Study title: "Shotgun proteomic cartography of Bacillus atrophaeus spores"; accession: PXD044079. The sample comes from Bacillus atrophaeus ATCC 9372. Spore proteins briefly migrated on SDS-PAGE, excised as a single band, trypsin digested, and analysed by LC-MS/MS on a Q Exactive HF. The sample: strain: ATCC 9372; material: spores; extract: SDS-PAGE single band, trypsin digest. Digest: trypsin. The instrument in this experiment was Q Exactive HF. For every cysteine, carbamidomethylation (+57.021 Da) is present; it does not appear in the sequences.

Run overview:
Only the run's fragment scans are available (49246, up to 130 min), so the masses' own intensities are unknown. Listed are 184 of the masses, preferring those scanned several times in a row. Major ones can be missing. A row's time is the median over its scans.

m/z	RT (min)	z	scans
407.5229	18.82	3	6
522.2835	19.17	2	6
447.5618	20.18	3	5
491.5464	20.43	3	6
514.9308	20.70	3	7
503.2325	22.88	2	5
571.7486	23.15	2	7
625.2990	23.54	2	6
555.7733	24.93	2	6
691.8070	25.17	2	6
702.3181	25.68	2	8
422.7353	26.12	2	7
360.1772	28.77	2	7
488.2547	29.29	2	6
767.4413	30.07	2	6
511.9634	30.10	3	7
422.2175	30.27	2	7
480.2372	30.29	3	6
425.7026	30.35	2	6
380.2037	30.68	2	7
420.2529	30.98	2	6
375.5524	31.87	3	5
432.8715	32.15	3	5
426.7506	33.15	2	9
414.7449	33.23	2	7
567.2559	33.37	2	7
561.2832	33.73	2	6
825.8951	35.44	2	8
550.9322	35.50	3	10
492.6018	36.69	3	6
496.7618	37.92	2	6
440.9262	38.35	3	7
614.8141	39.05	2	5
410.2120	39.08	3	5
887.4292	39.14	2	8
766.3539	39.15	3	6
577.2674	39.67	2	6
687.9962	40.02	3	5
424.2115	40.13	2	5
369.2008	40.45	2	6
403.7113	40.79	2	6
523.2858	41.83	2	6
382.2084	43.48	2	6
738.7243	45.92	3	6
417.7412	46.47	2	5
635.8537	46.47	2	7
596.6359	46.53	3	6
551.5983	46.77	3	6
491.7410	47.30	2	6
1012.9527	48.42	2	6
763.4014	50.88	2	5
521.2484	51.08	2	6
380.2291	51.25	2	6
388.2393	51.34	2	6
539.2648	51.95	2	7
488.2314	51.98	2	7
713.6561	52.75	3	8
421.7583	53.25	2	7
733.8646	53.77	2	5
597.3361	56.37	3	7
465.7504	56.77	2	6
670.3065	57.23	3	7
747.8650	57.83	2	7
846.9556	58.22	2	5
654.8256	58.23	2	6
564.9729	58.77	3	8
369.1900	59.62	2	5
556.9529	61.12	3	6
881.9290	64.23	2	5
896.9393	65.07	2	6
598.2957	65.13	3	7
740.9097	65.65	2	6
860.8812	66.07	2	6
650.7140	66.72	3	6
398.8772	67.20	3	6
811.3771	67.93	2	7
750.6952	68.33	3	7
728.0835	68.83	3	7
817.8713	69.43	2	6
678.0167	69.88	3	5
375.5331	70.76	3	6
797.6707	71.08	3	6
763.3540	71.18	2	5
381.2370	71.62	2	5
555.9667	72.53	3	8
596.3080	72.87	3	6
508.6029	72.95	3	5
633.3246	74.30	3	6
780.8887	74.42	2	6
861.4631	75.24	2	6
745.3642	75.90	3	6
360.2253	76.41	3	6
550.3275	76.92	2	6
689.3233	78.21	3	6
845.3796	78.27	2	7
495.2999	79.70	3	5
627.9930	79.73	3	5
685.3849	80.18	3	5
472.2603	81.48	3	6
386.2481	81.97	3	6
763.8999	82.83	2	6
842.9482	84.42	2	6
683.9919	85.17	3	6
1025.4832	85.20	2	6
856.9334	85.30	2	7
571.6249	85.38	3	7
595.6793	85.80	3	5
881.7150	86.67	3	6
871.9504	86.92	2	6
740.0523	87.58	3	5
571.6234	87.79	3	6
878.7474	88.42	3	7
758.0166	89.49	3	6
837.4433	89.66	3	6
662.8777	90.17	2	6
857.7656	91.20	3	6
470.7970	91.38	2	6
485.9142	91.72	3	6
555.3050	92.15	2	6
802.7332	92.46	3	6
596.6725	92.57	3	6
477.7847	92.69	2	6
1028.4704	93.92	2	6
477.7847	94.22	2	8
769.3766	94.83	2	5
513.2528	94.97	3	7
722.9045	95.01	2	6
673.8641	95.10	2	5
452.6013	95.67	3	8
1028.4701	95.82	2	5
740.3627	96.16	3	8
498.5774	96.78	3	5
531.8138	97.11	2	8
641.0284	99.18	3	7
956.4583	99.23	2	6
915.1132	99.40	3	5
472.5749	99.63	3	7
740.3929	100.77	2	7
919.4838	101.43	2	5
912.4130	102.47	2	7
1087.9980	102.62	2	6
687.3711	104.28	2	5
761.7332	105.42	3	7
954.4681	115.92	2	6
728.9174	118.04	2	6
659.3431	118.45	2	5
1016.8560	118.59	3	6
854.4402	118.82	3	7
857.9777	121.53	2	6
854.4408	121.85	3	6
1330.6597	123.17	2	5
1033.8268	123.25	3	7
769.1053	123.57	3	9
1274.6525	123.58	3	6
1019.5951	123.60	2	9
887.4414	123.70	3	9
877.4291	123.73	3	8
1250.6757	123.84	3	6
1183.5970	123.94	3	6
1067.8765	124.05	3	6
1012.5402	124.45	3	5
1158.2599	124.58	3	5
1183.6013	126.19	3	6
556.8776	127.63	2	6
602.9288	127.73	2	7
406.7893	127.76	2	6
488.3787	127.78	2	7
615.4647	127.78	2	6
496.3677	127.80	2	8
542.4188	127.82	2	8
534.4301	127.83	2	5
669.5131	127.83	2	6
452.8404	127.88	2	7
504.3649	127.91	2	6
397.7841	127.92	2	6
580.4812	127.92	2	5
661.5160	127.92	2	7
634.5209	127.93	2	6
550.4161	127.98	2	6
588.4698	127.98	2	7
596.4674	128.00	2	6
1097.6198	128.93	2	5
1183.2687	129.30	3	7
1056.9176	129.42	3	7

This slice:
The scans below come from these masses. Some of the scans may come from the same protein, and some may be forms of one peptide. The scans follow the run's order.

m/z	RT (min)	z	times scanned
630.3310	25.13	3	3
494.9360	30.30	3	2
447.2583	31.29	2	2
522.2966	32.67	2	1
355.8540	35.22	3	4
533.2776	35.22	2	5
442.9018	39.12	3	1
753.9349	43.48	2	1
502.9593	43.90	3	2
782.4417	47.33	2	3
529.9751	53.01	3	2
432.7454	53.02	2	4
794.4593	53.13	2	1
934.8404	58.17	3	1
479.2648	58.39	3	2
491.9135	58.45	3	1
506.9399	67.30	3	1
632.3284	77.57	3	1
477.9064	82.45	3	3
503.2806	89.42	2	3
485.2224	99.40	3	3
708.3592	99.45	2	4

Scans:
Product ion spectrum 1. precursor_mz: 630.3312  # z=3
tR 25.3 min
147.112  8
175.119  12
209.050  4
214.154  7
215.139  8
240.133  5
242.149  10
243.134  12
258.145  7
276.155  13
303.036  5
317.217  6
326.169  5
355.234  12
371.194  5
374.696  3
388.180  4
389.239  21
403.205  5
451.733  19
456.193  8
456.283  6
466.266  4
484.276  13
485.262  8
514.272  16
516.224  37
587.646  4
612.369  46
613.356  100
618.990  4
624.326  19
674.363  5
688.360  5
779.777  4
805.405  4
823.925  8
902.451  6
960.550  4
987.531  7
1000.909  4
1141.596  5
Peak identities: {"175.119": "y1", "514.272": "y5", "326.169": "y6^2", "374.696": "y7^2", "805.405": "y8", "403.205": "y8^2", "902.451": "y9", "451.733": "y9^2", "823.925": "y15^2", "243.134": "b2", "987.531": "b8", "1141.596": "b10", "688.360": "b12^2", "485.262": "b8-18^2", "215.139": "a2", "624.326": "prec-18^3"}
Possible sequences: {"ELEKRPYAPGPHGPGQR": "90%"}

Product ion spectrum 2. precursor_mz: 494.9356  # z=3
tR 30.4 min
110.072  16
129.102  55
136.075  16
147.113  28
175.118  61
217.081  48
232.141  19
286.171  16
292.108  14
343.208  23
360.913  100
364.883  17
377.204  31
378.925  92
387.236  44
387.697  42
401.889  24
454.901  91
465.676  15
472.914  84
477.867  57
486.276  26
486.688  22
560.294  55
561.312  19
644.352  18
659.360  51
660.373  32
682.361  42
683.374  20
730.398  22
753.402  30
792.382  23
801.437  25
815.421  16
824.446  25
Peak identities: {"175.118": "y1", "560.294": "y4", "659.360": "y5", "730.398": "y6", "801.437": "y7", "343.208": "b3", "682.361": "b7", "753.402": "b8", "377.204": "b8^2", "110.072": "Imm-H"}
Possible sequences: {"RVSPGGQAAVTHFR": "90%"}

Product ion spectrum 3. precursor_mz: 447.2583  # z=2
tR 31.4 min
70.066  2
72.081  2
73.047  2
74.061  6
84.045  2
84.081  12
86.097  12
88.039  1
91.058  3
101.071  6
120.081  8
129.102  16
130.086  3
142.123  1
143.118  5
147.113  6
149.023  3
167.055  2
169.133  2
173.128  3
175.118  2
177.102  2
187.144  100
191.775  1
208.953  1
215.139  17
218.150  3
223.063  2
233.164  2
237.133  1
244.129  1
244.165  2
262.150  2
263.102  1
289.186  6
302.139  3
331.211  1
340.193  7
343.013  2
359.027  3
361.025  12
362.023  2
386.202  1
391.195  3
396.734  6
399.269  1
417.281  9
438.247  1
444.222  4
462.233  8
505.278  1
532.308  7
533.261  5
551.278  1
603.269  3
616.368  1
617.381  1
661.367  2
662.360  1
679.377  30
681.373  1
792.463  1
Peak identities: {"147.113": "y1", "218.150": "y2", "289.186": "y3", "417.281": "y4", "532.308": "y5", "679.377": "y6", "340.193": "y6^2", "792.463": "y7", "396.734": "y7^2", "215.139": "b2", "129.102": "y1-18", "130.086": "y1-17", "399.269": "y4-18", "661.367": "y6-18", "74.061": "a1", "187.144": "a2", "244.129": "internal DK", "263.102": "internal FD", "386.202": "internal DKAA", "391.195": "internal FDK", "462.233": "internal FDKA", "84.081": "Imm-K-17", "86.097": "Imm-L/I", "88.039": "Imm-D", "120.081": "Imm-F"}
Possible sequences: {"TLFDKAAK": "99%"}

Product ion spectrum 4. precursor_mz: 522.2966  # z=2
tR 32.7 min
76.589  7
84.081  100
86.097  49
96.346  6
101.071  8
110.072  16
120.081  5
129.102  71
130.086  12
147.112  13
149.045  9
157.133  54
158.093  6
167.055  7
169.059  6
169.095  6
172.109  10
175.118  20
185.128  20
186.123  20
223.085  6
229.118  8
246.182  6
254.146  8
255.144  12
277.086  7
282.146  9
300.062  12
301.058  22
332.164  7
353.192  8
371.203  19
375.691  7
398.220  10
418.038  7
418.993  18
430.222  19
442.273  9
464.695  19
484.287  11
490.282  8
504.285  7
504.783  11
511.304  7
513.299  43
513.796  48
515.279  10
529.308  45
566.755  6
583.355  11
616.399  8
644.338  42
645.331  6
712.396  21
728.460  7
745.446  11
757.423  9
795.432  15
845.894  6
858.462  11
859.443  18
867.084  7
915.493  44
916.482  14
Peak identities: {"175.118": "y1", "442.273": "y4", "529.308": "y5", "644.338": "y6", "757.423": "y7", "858.462": "y8", "915.493": "y9", "186.123": "b2", "515.279": "b5", "158.093": "y1-17", "511.304": "y5-18", "169.095": "b2-17", "795.432": "b8-17", "398.220": "b8-17^2", "513.299": "prec-18^2", "84.081": "Imm-K-17", "86.097": "Imm-L/I", "513.796": "prec-18^2+i"}
Possible sequences: {"KGTIDSPIGR": "99%"}

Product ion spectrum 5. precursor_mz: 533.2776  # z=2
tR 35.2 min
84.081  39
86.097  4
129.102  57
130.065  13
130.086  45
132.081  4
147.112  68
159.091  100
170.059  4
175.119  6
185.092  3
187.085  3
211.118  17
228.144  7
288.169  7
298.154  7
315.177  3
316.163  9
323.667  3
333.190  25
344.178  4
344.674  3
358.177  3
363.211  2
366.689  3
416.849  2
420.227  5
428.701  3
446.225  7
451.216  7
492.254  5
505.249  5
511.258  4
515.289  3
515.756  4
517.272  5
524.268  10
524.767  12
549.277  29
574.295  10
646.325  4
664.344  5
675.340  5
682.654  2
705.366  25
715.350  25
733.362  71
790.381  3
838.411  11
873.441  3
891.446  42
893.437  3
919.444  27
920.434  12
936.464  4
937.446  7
Peak identities: {"147.112": "y1", "333.190": "y2", "420.227": "y3", "517.272": "y4", "574.295": "y5", "675.340": "y6", "838.411": "y7", "228.144": "b2", "492.254": "b4", "549.277": "b5", "646.325": "b6", "323.667": "b6^2", "733.362": "b7", "919.444": "b8", "129.102": "y1-18", "130.086": "y1-17", "316.163": "y2-17", "211.118": "b2-17", "715.350": "b7-18", "358.177": "b7-18^2", "451.216": "b8-18^2", "363.211": "a3", "705.366": "a7", "891.446": "a8", "524.268": "prec-18^2", "524.767": "prec-17^2", "185.092": "internal PS", "84.081": "Imm-K-17", "159.091": "Imm-W"}
Possible sequences: {"ARYTGPSWK": "99%"}

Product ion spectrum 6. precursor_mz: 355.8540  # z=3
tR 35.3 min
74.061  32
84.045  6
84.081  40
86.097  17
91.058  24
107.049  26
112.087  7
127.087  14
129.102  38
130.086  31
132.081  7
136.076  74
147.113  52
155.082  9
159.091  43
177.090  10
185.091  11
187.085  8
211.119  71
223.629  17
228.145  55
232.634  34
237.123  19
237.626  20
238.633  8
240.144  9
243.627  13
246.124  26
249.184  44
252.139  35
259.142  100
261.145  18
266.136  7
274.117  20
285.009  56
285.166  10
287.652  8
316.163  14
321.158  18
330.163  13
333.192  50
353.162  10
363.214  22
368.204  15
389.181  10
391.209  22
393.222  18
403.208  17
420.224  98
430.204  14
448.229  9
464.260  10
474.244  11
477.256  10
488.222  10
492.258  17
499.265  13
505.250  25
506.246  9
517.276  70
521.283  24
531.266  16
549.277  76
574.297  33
The same neutral mass as scan 5, at another charge and at about the same time. Recurring here: scan 5's b2, b4, b5, y1, y2, y3, y4 and y5.
Peak identities: {"147.113": "y1", "74.061": "y1^2", "333.192": "y2", "420.224": "y3", "517.276": "y4", "259.142": "y4^2", "574.297": "y5", "287.652": "y5^2", "228.145": "b2", "391.209": "b3", "492.258": "b4", "549.277": "b5", "129.102": "y1-18", "130.086": "y1-17", "316.163": "y2-17", "499.265": "y4-18", "211.119": "b2-17", "474.244": "b4-18", "237.626": "b4-18^2", "531.266": "b5-18", "266.136": "b5-18^2", "363.214": "a3", "464.260": "a4", "521.283": "a5", "127.087": "internal GP-28", "155.082": "internal GP", "185.091": "internal PS", "246.124": "internal SW-28", "274.117": "internal SW", "84.081": "Imm-K-17", "112.087": "Imm-R-17", "136.076": "Imm-Y", "159.091": "Imm-W"}
Possible sequences: {"ARYTGPSWK": "99%"}

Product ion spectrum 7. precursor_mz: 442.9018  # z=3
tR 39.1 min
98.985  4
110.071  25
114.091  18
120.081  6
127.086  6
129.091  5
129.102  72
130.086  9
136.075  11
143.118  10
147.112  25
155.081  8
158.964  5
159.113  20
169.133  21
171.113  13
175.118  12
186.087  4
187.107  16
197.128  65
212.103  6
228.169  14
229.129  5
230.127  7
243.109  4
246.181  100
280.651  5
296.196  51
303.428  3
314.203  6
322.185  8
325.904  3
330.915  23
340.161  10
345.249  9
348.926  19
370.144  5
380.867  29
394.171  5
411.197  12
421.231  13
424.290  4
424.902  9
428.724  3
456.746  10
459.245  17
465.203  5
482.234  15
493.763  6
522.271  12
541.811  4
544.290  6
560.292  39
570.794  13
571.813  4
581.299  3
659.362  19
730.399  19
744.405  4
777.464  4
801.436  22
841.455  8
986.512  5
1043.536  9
Against scan 2, this peptide measures about 156.10 Da lighter. Recurring here: that scan's y1, y4, y5, y6 and y7. Shifted by that mass: scan 2's b3 to 187.107 (b2 here).
Peak identities: {"175.118": "y1", "322.185": "y2", "459.245": "y3", "230.127": "y3^2", "560.292": "y4", "280.651": "y4^2", "659.362": "y5", "730.399": "y6", "801.436": "y7", "986.512": "y9", "493.763": "y9^2", "1043.536": "y10", "522.271": "y10^2", "570.794": "y11^2", "380.867": "y11^3", "187.107": "b2", "159.113": "a2", "212.103": "internal PGG", "243.109": "internal GGQ", "340.161": "internal PGGQ", "411.197": "internal PGGQA", "482.234": "internal PGGQAA", "110.071": "Imm-H", "120.081": "Imm-F"}
Possible sequences: {"VSPGGQAAVTHFR": "99%"}

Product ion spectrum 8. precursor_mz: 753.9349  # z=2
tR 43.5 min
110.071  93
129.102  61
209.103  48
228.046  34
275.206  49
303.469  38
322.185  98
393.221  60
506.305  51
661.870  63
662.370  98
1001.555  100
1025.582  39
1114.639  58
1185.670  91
Peak identities: {"275.206": "y2", "1001.555": "y8", "1114.639": "y9", "1185.670": "y10", "661.870": "y11^2", "322.185": "b3", "393.221": "b4", "506.305": "b5", "129.102": "y1-18", "209.103": "internal AH", "110.071": "Imm-H", "662.370": "y11^2+i"}
Possible sequences: {"LAHAILDQQLEKK": "90%"}

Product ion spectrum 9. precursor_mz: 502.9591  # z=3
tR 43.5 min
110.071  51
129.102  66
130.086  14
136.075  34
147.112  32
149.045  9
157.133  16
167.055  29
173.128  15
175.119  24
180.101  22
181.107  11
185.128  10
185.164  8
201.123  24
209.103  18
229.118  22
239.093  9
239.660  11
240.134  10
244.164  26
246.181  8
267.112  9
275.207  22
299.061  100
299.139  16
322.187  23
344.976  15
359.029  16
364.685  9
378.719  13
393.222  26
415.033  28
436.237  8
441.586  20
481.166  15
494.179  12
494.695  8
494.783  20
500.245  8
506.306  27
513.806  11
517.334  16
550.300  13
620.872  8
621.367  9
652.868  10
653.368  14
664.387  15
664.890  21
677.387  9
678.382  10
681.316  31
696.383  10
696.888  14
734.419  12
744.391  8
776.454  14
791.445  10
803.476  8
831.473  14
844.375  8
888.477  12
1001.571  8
Same neutral mass as scan 8, at another charge and at about the same time. The peaks in common include scan 8's b3, b4, b5 and y2.
Peak identities: {"147.112": "y1", "275.207": "y2", "517.334": "y4", "888.477": "y7", "441.586": "y11^3", "185.128": "b2", "322.187": "b3", "393.222": "b4", "506.306": "b5", "734.419": "b7", "129.102": "y1-18", "130.086": "y1-17", "378.719": "y6-17^2", "652.868": "y11-18^2", "157.133": "a2", "110.071": "Imm-H", "653.368": "y11-18^2+i"}
Possible sequences: {"LAHAILDQQLEKK": "99%"}

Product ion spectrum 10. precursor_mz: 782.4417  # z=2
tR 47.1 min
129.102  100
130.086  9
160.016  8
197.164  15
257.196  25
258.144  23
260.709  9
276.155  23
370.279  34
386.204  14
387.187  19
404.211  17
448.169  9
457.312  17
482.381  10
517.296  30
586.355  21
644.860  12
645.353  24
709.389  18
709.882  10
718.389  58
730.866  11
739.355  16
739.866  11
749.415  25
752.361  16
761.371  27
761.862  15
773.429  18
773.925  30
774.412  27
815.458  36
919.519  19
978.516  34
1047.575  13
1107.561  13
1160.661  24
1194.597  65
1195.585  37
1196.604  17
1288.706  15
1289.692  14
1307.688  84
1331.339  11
Peak identities: {"276.155": "y2", "404.211": "y3", "517.296": "y4", "645.353": "y5", "815.458": "y7", "978.516": "y8", "1107.561": "y9", "1194.597": "y10", "1307.688": "y11", "718.389": "y12^2", "257.196": "b2", "370.279": "b3", "457.312": "b4", "586.355": "b5", "749.415": "b6", "919.519": "b8", "1047.575": "b9", "1160.661": "b10", "1288.706": "b11", "644.860": "b11^2", "709.389": "b12^2", "129.102": "y1-18", "130.086": "y1-17", "258.144": "y2-18", "386.204": "y3-18", "387.187": "y3-17", "709.882": "y12-17^2", "773.429": "prec-18^2", "773.925": "prec-17^2"}
Possible sequences: {"KKLSEYGLQLQEK": "99%"}

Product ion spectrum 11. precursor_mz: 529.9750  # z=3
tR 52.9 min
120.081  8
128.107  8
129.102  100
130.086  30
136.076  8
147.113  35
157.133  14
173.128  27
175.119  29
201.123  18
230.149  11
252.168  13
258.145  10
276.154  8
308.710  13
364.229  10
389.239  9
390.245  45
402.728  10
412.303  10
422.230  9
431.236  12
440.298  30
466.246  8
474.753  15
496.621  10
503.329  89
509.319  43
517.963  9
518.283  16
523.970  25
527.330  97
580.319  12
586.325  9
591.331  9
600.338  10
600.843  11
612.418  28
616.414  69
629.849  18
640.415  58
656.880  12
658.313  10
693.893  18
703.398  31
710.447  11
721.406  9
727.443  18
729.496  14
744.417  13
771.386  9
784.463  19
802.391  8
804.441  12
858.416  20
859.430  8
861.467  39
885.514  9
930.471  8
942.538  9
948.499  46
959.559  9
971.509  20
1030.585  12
Peak identities: {"147.113": "y1", "276.154": "y2", "389.239": "y3", "518.283": "y4", "703.398": "y6", "804.441": "y7", "402.728": "y7^2", "861.467": "y8", "431.236": "y8^2", "948.499": "y9", "474.753": "y9^2", "440.298": "b4", "527.330": "b5", "640.415": "b6", "727.443": "b7", "364.229": "b7^2", "784.463": "b8", "885.514": "b9", "942.538": "b10", "600.338": "b12^2", "656.880": "b13^2", "721.406": "b14^2", "129.102": "y1-18", "130.086": "y1-17", "258.145": "y2-18", "422.230": "y8-18^2", "466.246": "y9-17^2", "509.319": "b5-18", "591.331": "b12-18^2", "412.303": "a4", "612.418": "a6", "523.970": "prec-18^3", "173.128": "internal IS-28", "201.123": "internal IS", "600.843": "b12^2+i"}
Possible sequences: {"RLGISLSGTGKELEK": "99%"}

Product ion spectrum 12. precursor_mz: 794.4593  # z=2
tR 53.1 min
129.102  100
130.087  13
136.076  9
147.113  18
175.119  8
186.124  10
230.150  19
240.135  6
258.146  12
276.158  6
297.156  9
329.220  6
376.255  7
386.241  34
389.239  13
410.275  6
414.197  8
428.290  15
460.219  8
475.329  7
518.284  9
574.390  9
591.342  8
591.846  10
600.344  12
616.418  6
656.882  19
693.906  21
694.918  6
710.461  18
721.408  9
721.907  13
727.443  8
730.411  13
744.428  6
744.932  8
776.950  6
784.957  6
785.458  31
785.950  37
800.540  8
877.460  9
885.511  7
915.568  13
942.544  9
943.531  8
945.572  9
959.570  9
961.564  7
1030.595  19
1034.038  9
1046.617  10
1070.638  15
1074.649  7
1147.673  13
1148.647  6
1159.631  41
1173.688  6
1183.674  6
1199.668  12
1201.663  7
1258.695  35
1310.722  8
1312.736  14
The same neutral mass as scan 11, at another charge and at about the same time. Shared peaks include scan 11's b10, b12^2, b13^2, b14^2, y1, y2, y3 and y4.
Peak identities: {"147.113": "y1", "276.158": "y2", "389.239": "y3", "518.284": "y4", "727.443": "b7", "885.511": "b9", "942.544": "b10", "1070.638": "b11", "1199.668": "b12", "600.344": "b12^2", "1312.736": "b13", "656.882": "b13^2", "721.408": "b14^2", "129.102": "y1-18", "130.087": "y1-17", "258.146": "y2-18", "591.342": "b12-18^2", "785.458": "prec-18^2", "785.950": "prec-17^2", "591.846": "b12-18^2+i", "721.907": "b14^2+i"}
Possible sequences: {"RLGISLSGTGKELEK": "99%"}
Likely co-fragmented peptide: VTKVEDDALILSKR (2+, m/z 793.96): y1 175.119, b3 329.220, b4 428.290, y5 616.418, y7 800.540, y8 915.568, y9 1030.595, y10 1159.631, y11 1258.695

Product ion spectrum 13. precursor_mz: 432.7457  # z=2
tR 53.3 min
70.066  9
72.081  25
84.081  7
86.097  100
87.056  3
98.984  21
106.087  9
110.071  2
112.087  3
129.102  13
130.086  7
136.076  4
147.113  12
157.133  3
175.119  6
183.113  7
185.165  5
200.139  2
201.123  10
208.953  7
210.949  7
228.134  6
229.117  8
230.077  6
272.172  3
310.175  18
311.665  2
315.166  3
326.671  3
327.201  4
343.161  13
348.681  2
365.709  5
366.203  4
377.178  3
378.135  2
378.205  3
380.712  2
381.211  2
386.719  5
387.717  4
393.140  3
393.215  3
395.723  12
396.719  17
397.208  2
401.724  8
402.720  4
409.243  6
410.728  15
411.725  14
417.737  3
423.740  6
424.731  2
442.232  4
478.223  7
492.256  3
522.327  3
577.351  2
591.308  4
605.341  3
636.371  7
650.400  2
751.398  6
Peak identities: {"147.113": "y1", "310.175": "y2", "409.243": "y3", "522.327": "y4", "636.371": "y5", "751.398": "y6", "229.117": "b2", "343.161": "b3", "129.102": "y1-18", "130.086": "y1-17", "201.123": "a2", "315.166": "a3", "423.740": "prec-18^2", "200.139": "internal NL-28", "228.134": "internal NL", "230.077": "internal DN", "327.201": "internal NLV", "442.232": "internal DNLV", "72.081": "Imm-V", "84.081": "Imm-K-17", "86.097": "Imm-L/I", "87.056": "Imm-N", "136.076": "Imm-Y"}
Possible sequences: {"LDNLVYK": "99%"}

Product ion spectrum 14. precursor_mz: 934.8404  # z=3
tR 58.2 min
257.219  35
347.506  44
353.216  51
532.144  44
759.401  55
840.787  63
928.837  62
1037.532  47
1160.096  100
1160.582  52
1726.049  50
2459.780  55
Peak identities: {"759.401": "y14^2", "1037.532": "y19^2", "1160.096": "y22^2", "353.216": "b4-18", "928.837": "prec-18^3"}
Possible sequences: {"LGISLSGTGKELEKRPYAPGPHGPGQR": "60%"}

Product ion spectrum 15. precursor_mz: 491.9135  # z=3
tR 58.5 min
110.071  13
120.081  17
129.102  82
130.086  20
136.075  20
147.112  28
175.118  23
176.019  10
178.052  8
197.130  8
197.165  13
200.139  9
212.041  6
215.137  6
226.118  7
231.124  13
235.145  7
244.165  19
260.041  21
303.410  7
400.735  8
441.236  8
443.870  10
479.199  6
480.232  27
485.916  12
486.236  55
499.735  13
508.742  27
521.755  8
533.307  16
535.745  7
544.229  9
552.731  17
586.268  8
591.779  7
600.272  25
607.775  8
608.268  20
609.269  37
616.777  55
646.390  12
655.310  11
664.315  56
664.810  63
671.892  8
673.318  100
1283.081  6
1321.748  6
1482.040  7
Peak identities: no ion series assigned
Possible sequences: unassigned

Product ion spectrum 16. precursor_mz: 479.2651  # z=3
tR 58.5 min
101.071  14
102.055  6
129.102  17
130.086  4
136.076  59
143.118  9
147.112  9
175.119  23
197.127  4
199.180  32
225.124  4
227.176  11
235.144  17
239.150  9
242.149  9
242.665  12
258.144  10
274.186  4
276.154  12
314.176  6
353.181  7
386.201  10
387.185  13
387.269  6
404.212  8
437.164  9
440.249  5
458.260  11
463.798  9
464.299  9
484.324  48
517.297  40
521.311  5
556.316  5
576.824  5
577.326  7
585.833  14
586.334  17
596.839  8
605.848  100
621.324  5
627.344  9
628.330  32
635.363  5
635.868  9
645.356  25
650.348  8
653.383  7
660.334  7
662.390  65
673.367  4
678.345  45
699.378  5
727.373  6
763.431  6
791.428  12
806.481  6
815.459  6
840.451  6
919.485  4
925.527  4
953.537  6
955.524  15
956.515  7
Against scan 10, the neutral mass is about 128.10 Da lighter. Shared peaks include that scan's y2, y3, y4, y5 and y7. Shifted by that mass: that scan's b5 to 458.260 (b4 here), b6 to 621.324 (b5 here), b8 to 791.428 (b7 here), b9 to 919.485 (b8 here).
Peak identities: {"147.112": "y1", "276.154": "y2", "404.212": "y3", "517.297": "y4", "645.356": "y5", "815.459": "y7", "458.260": "b4", "621.324": "b5", "678.345": "b6", "791.428": "b7", "919.485": "b8", "129.102": "y1-18", "130.086": "y1-17", "258.144": "y2-18", "386.201": "y3-18", "387.185": "y3-17", "627.344": "y5-18", "628.330": "y5-17", "314.176": "y5-18^2", "440.249": "b4-18", "660.334": "b6-18", "650.348": "a6", "763.431": "a7", "437.164": "internal SEYG", "101.071": "Imm-Q", "102.055": "Imm-E", "136.076": "Imm-Y"}
Possible sequences: {"KLSEYGLQLQEK": "99%"}
Likely co-fragmented peptide: ILVRPSGTEPLVR (3+, m/z 479.62): y1 175.119, b2 227.176, y2 274.186, y3 387.269, y4 484.324, b9 953.537, y9 955.524

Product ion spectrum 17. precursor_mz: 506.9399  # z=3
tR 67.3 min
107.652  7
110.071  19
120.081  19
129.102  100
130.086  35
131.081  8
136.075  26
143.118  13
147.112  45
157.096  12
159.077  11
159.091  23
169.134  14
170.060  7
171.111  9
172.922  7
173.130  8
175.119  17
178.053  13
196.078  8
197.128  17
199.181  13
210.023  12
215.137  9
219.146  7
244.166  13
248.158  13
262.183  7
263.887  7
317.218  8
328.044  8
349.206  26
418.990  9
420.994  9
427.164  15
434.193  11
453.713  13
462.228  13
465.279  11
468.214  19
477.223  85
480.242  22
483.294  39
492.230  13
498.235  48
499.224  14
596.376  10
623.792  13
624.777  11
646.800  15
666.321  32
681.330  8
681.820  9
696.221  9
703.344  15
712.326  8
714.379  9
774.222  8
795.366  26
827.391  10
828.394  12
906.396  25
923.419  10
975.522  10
Peak identities: {"147.112": "y1", "248.158": "y2", "349.206": "y3", "480.242": "y4", "666.321": "y5", "795.366": "y6", "923.419": "y7", "159.077": "b2", "483.294": "b5", "596.376": "b6", "129.102": "y1-18", "130.086": "y1-17", "462.228": "y4-18", "906.396": "y7-17", "453.713": "y7-17^2", "465.279": "b5-18", "131.081": "a2", "159.091": "Imm-W"}
Possible sequences: {"ASKPVIQEWMTTK": "99%"}

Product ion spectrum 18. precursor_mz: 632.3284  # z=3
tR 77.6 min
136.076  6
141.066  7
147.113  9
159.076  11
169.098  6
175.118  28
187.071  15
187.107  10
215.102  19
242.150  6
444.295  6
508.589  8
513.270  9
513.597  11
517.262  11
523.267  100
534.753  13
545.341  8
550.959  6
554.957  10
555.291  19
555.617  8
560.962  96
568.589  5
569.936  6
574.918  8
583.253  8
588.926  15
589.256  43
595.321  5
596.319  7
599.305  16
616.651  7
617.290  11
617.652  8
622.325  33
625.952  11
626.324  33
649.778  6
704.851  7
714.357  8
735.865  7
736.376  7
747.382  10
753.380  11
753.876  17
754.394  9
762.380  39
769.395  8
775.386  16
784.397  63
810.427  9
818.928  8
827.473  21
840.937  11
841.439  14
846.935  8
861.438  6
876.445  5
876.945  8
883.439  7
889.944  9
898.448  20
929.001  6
Peak identities: no ion series assigned
Possible sequences: not identified

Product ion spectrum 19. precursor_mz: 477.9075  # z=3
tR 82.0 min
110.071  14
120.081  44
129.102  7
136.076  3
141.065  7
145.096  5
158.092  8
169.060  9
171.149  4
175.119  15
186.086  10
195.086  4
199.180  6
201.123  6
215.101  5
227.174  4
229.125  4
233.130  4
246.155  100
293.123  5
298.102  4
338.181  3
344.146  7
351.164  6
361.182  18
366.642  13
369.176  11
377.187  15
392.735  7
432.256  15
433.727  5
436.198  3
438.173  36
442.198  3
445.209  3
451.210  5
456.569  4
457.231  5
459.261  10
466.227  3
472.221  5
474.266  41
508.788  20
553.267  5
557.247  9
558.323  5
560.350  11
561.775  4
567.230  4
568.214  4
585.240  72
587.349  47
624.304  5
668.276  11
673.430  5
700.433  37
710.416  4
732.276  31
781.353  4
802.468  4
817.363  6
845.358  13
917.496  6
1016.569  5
Peak identities: {"175.119": "y1", "246.155": "y2", "361.182": "y3", "474.266": "y4", "587.349": "y5", "700.433": "y6", "195.086": "b2", "438.173": "b4", "585.240": "b5", "293.123": "b5^2", "732.276": "b6", "366.642": "b6^2", "845.358": "b7", "158.092": "y1-17", "229.125": "y4-17^2", "567.230": "b5-18", "568.214": "b5-17", "668.276": "b6-64", "557.247": "a5", "817.363": "a7", "456.569": "prec-64^3", "199.180": "internal IL-28", "227.174": "internal IL", "110.071": "Imm-H", "120.081": "Imm-F"}
Possible sequences: {"HGENFM(ox)ILLDAR": "99%"}
Likely co-fragmented peptide: ANEVVDEIKSLGR (3+, m/z 477.26): b2 186.086, y4 432.256, y5 560.350, y6 673.430, y8 917.496, y9 1016.569

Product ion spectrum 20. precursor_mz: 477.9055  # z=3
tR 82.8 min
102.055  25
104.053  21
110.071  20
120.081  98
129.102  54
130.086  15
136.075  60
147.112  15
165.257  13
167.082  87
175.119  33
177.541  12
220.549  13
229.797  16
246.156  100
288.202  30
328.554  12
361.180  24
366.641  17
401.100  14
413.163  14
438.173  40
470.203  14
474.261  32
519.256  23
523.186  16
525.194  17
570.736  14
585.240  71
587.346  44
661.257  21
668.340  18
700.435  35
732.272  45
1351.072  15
The same precursor as scan 19. Shared peaks include scan 19's b6, b6^2, y1, y2, y3, y4, y5 and y6.
Peak identities: {"175.119": "y1", "246.156": "y2", "361.180": "y3", "474.261": "y4", "587.346": "y5", "700.435": "y6", "438.173": "b4", "585.240": "b5", "732.272": "b6", "366.641": "b6^2", "102.055": "Imm-E", "104.053": "Imm-M", "110.071": "Imm-H", "120.081": "Imm-F"}
Possible sequences: {"HGENFM(ox)ILLDAR": "99%"}

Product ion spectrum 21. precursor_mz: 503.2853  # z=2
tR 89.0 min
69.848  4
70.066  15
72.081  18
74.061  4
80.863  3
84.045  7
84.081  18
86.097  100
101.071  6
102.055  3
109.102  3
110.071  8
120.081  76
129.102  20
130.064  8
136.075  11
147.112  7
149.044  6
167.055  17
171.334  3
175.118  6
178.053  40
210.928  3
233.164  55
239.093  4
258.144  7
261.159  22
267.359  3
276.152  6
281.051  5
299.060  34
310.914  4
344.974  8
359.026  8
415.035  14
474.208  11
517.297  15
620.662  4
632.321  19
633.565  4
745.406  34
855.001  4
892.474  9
Peak identities: {"147.112": "y1", "276.152": "y2", "517.297": "y4", "632.321": "y5", "745.406": "y6", "892.474": "y7", "261.159": "b2", "129.102": "y1-18", "258.144": "y2-18", "233.164": "a2", "84.045": "Imm-E-18", "84.081": "Imm-K-17", "86.097": "Imm-L/I", "101.071": "Imm-Q", "102.055": "Imm-E", "120.081": "Imm-F"}
Possible sequences: {"LFIDLQEK": "99%"}

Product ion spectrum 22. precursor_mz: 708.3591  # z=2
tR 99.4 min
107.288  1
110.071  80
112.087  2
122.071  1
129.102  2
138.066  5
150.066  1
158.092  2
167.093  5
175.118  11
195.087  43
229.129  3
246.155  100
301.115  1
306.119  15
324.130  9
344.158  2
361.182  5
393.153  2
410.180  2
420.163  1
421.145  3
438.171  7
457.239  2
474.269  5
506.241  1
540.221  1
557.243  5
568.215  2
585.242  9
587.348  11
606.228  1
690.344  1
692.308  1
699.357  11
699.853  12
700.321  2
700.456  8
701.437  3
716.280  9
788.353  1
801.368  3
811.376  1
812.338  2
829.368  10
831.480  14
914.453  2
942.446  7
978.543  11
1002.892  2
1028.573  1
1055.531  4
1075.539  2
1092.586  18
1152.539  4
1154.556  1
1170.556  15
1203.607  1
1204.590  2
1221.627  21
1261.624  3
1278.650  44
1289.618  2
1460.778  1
Against scan 20, this peptide measures about 15.99 Da lighter. Shared peaks include that scan's b4, b5, y1, y2, y3, y4 and y5. Shifted by that mass: scan 20's b6 to 716.280.
Peak identities: {"175.118": "y1", "246.155": "y2", "361.182": "y3", "474.269": "y4", "587.348": "y5", "831.480": "y7", "978.543": "y8", "1092.586": "y9", "1221.627": "y10", "1278.650": "y11", "195.087": "b2", "324.130": "b3", "438.171": "b4", "585.242": "b5", "716.280": "b6", "829.368": "b7", "942.446": "b8", "1055.531": "b9", "1170.556": "b10", "158.092": "y1-17", "229.129": "y2-17", "344.158": "y3-17", "457.239": "y4-17", "1203.607": "y10-18", "1204.590": "y10-17", "1261.624": "y11-17", "306.119": "b3-18", "420.163": "b4-18", "421.145": "b4-17", "568.215": "b5-17", "812.338": "b7-17", "1152.539": "b10-18", "167.093": "a2", "410.180": "a4", "557.243": "a5", "801.368": "a7", "914.453": "a8", "699.357": "prec-18^2", "301.115": "internal GEN", "506.241": "internal NFMI", "110.071": "Imm-H", "112.087": "Imm-R-17", "699.853": "prec-18^2+i"}
Possible sequences: {"HGENFMILLDAR": "99%"}

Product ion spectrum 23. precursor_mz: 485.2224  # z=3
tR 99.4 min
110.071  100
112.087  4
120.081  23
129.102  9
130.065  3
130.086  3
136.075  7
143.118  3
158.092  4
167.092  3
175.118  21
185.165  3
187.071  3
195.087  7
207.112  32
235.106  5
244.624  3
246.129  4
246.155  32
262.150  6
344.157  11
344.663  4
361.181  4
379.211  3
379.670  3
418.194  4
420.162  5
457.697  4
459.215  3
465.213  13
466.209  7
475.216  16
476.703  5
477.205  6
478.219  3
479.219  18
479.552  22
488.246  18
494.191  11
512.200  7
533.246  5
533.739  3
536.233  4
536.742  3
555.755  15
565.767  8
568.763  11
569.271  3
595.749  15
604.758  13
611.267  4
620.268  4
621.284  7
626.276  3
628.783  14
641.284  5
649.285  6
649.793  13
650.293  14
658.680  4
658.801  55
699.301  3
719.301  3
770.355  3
Peak identities: no ion series assigned
Possible sequences: unidentified

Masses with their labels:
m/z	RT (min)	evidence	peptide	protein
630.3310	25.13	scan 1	ELEKRPYAPGPHGPGQR	rpsD
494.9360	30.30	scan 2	RVSPGGQAAVTHFR	Pseudouridine synthase (A0ABM5LU86)
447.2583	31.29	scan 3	TLFDKAAK	rpsD
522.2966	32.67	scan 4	KGTIDSPIGR	Pseudouridine synthase (A0ABM5LU86)
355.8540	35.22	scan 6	ARYTGPSWK	rpsD
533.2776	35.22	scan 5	ARYTGPSWK	rpsD
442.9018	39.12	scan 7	VSPGGQAAVTHFR	Pseudouridine synthase (A0ABM5LU86)
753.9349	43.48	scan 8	LAHAILDQQLEKK	Pseudouridine synthase (A0ABM5LU86)
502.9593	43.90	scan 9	LAHAILDQQLEKK	Pseudouridine synthase (A0ABM5LU86)
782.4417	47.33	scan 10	KKLSEYGLQLQEK	rpsD
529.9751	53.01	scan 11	RLGISLSGTGKELEK	rpsD
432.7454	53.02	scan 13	LDNLVYK	rpsD
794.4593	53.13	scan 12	RLGISLSGTGKELEK	rpsD
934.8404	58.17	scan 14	LGISLSGTGKELEKRPYAPGPHGPGQR (uncertain)	rpsD, if the peptide is right
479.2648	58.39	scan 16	KLSEYGLQLQEK	rpsD
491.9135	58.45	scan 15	no label	-
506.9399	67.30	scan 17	ASKPVIQEWMTTK	Pseudouridine synthase (A0ABM5LU86)
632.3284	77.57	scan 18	no label	-
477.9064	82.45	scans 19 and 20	HGENFM(ox)ILLDAR	rpsD
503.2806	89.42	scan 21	LFIDLQEK	Pseudouridine synthase (A0ABM5LU86)
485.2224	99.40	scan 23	no label	-
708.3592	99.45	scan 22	HGENFMILLDAR	rpsD

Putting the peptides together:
- Scans 1, 3, 5, 6, 10, 11, 12, 13, 16, 19, 20 and 22: 8 peptides of Small ribosomal subunit protein uS4 (rpsD, A0ABM5LZZ5). These scans cover residues 2-10, 14-54, 70-77 and 82-100 of its 200 residues. Scan 14 may belong here too.
- Scans 2, 4, 7, 8, 9, 17 and 21: 6 peptides of Pseudouridine synthase (BATR1942_02200, A0ABM5LU86). These scans cover residues 31-43, 64-71, 152-164, 182-191 and 200-213 of its 303 residues.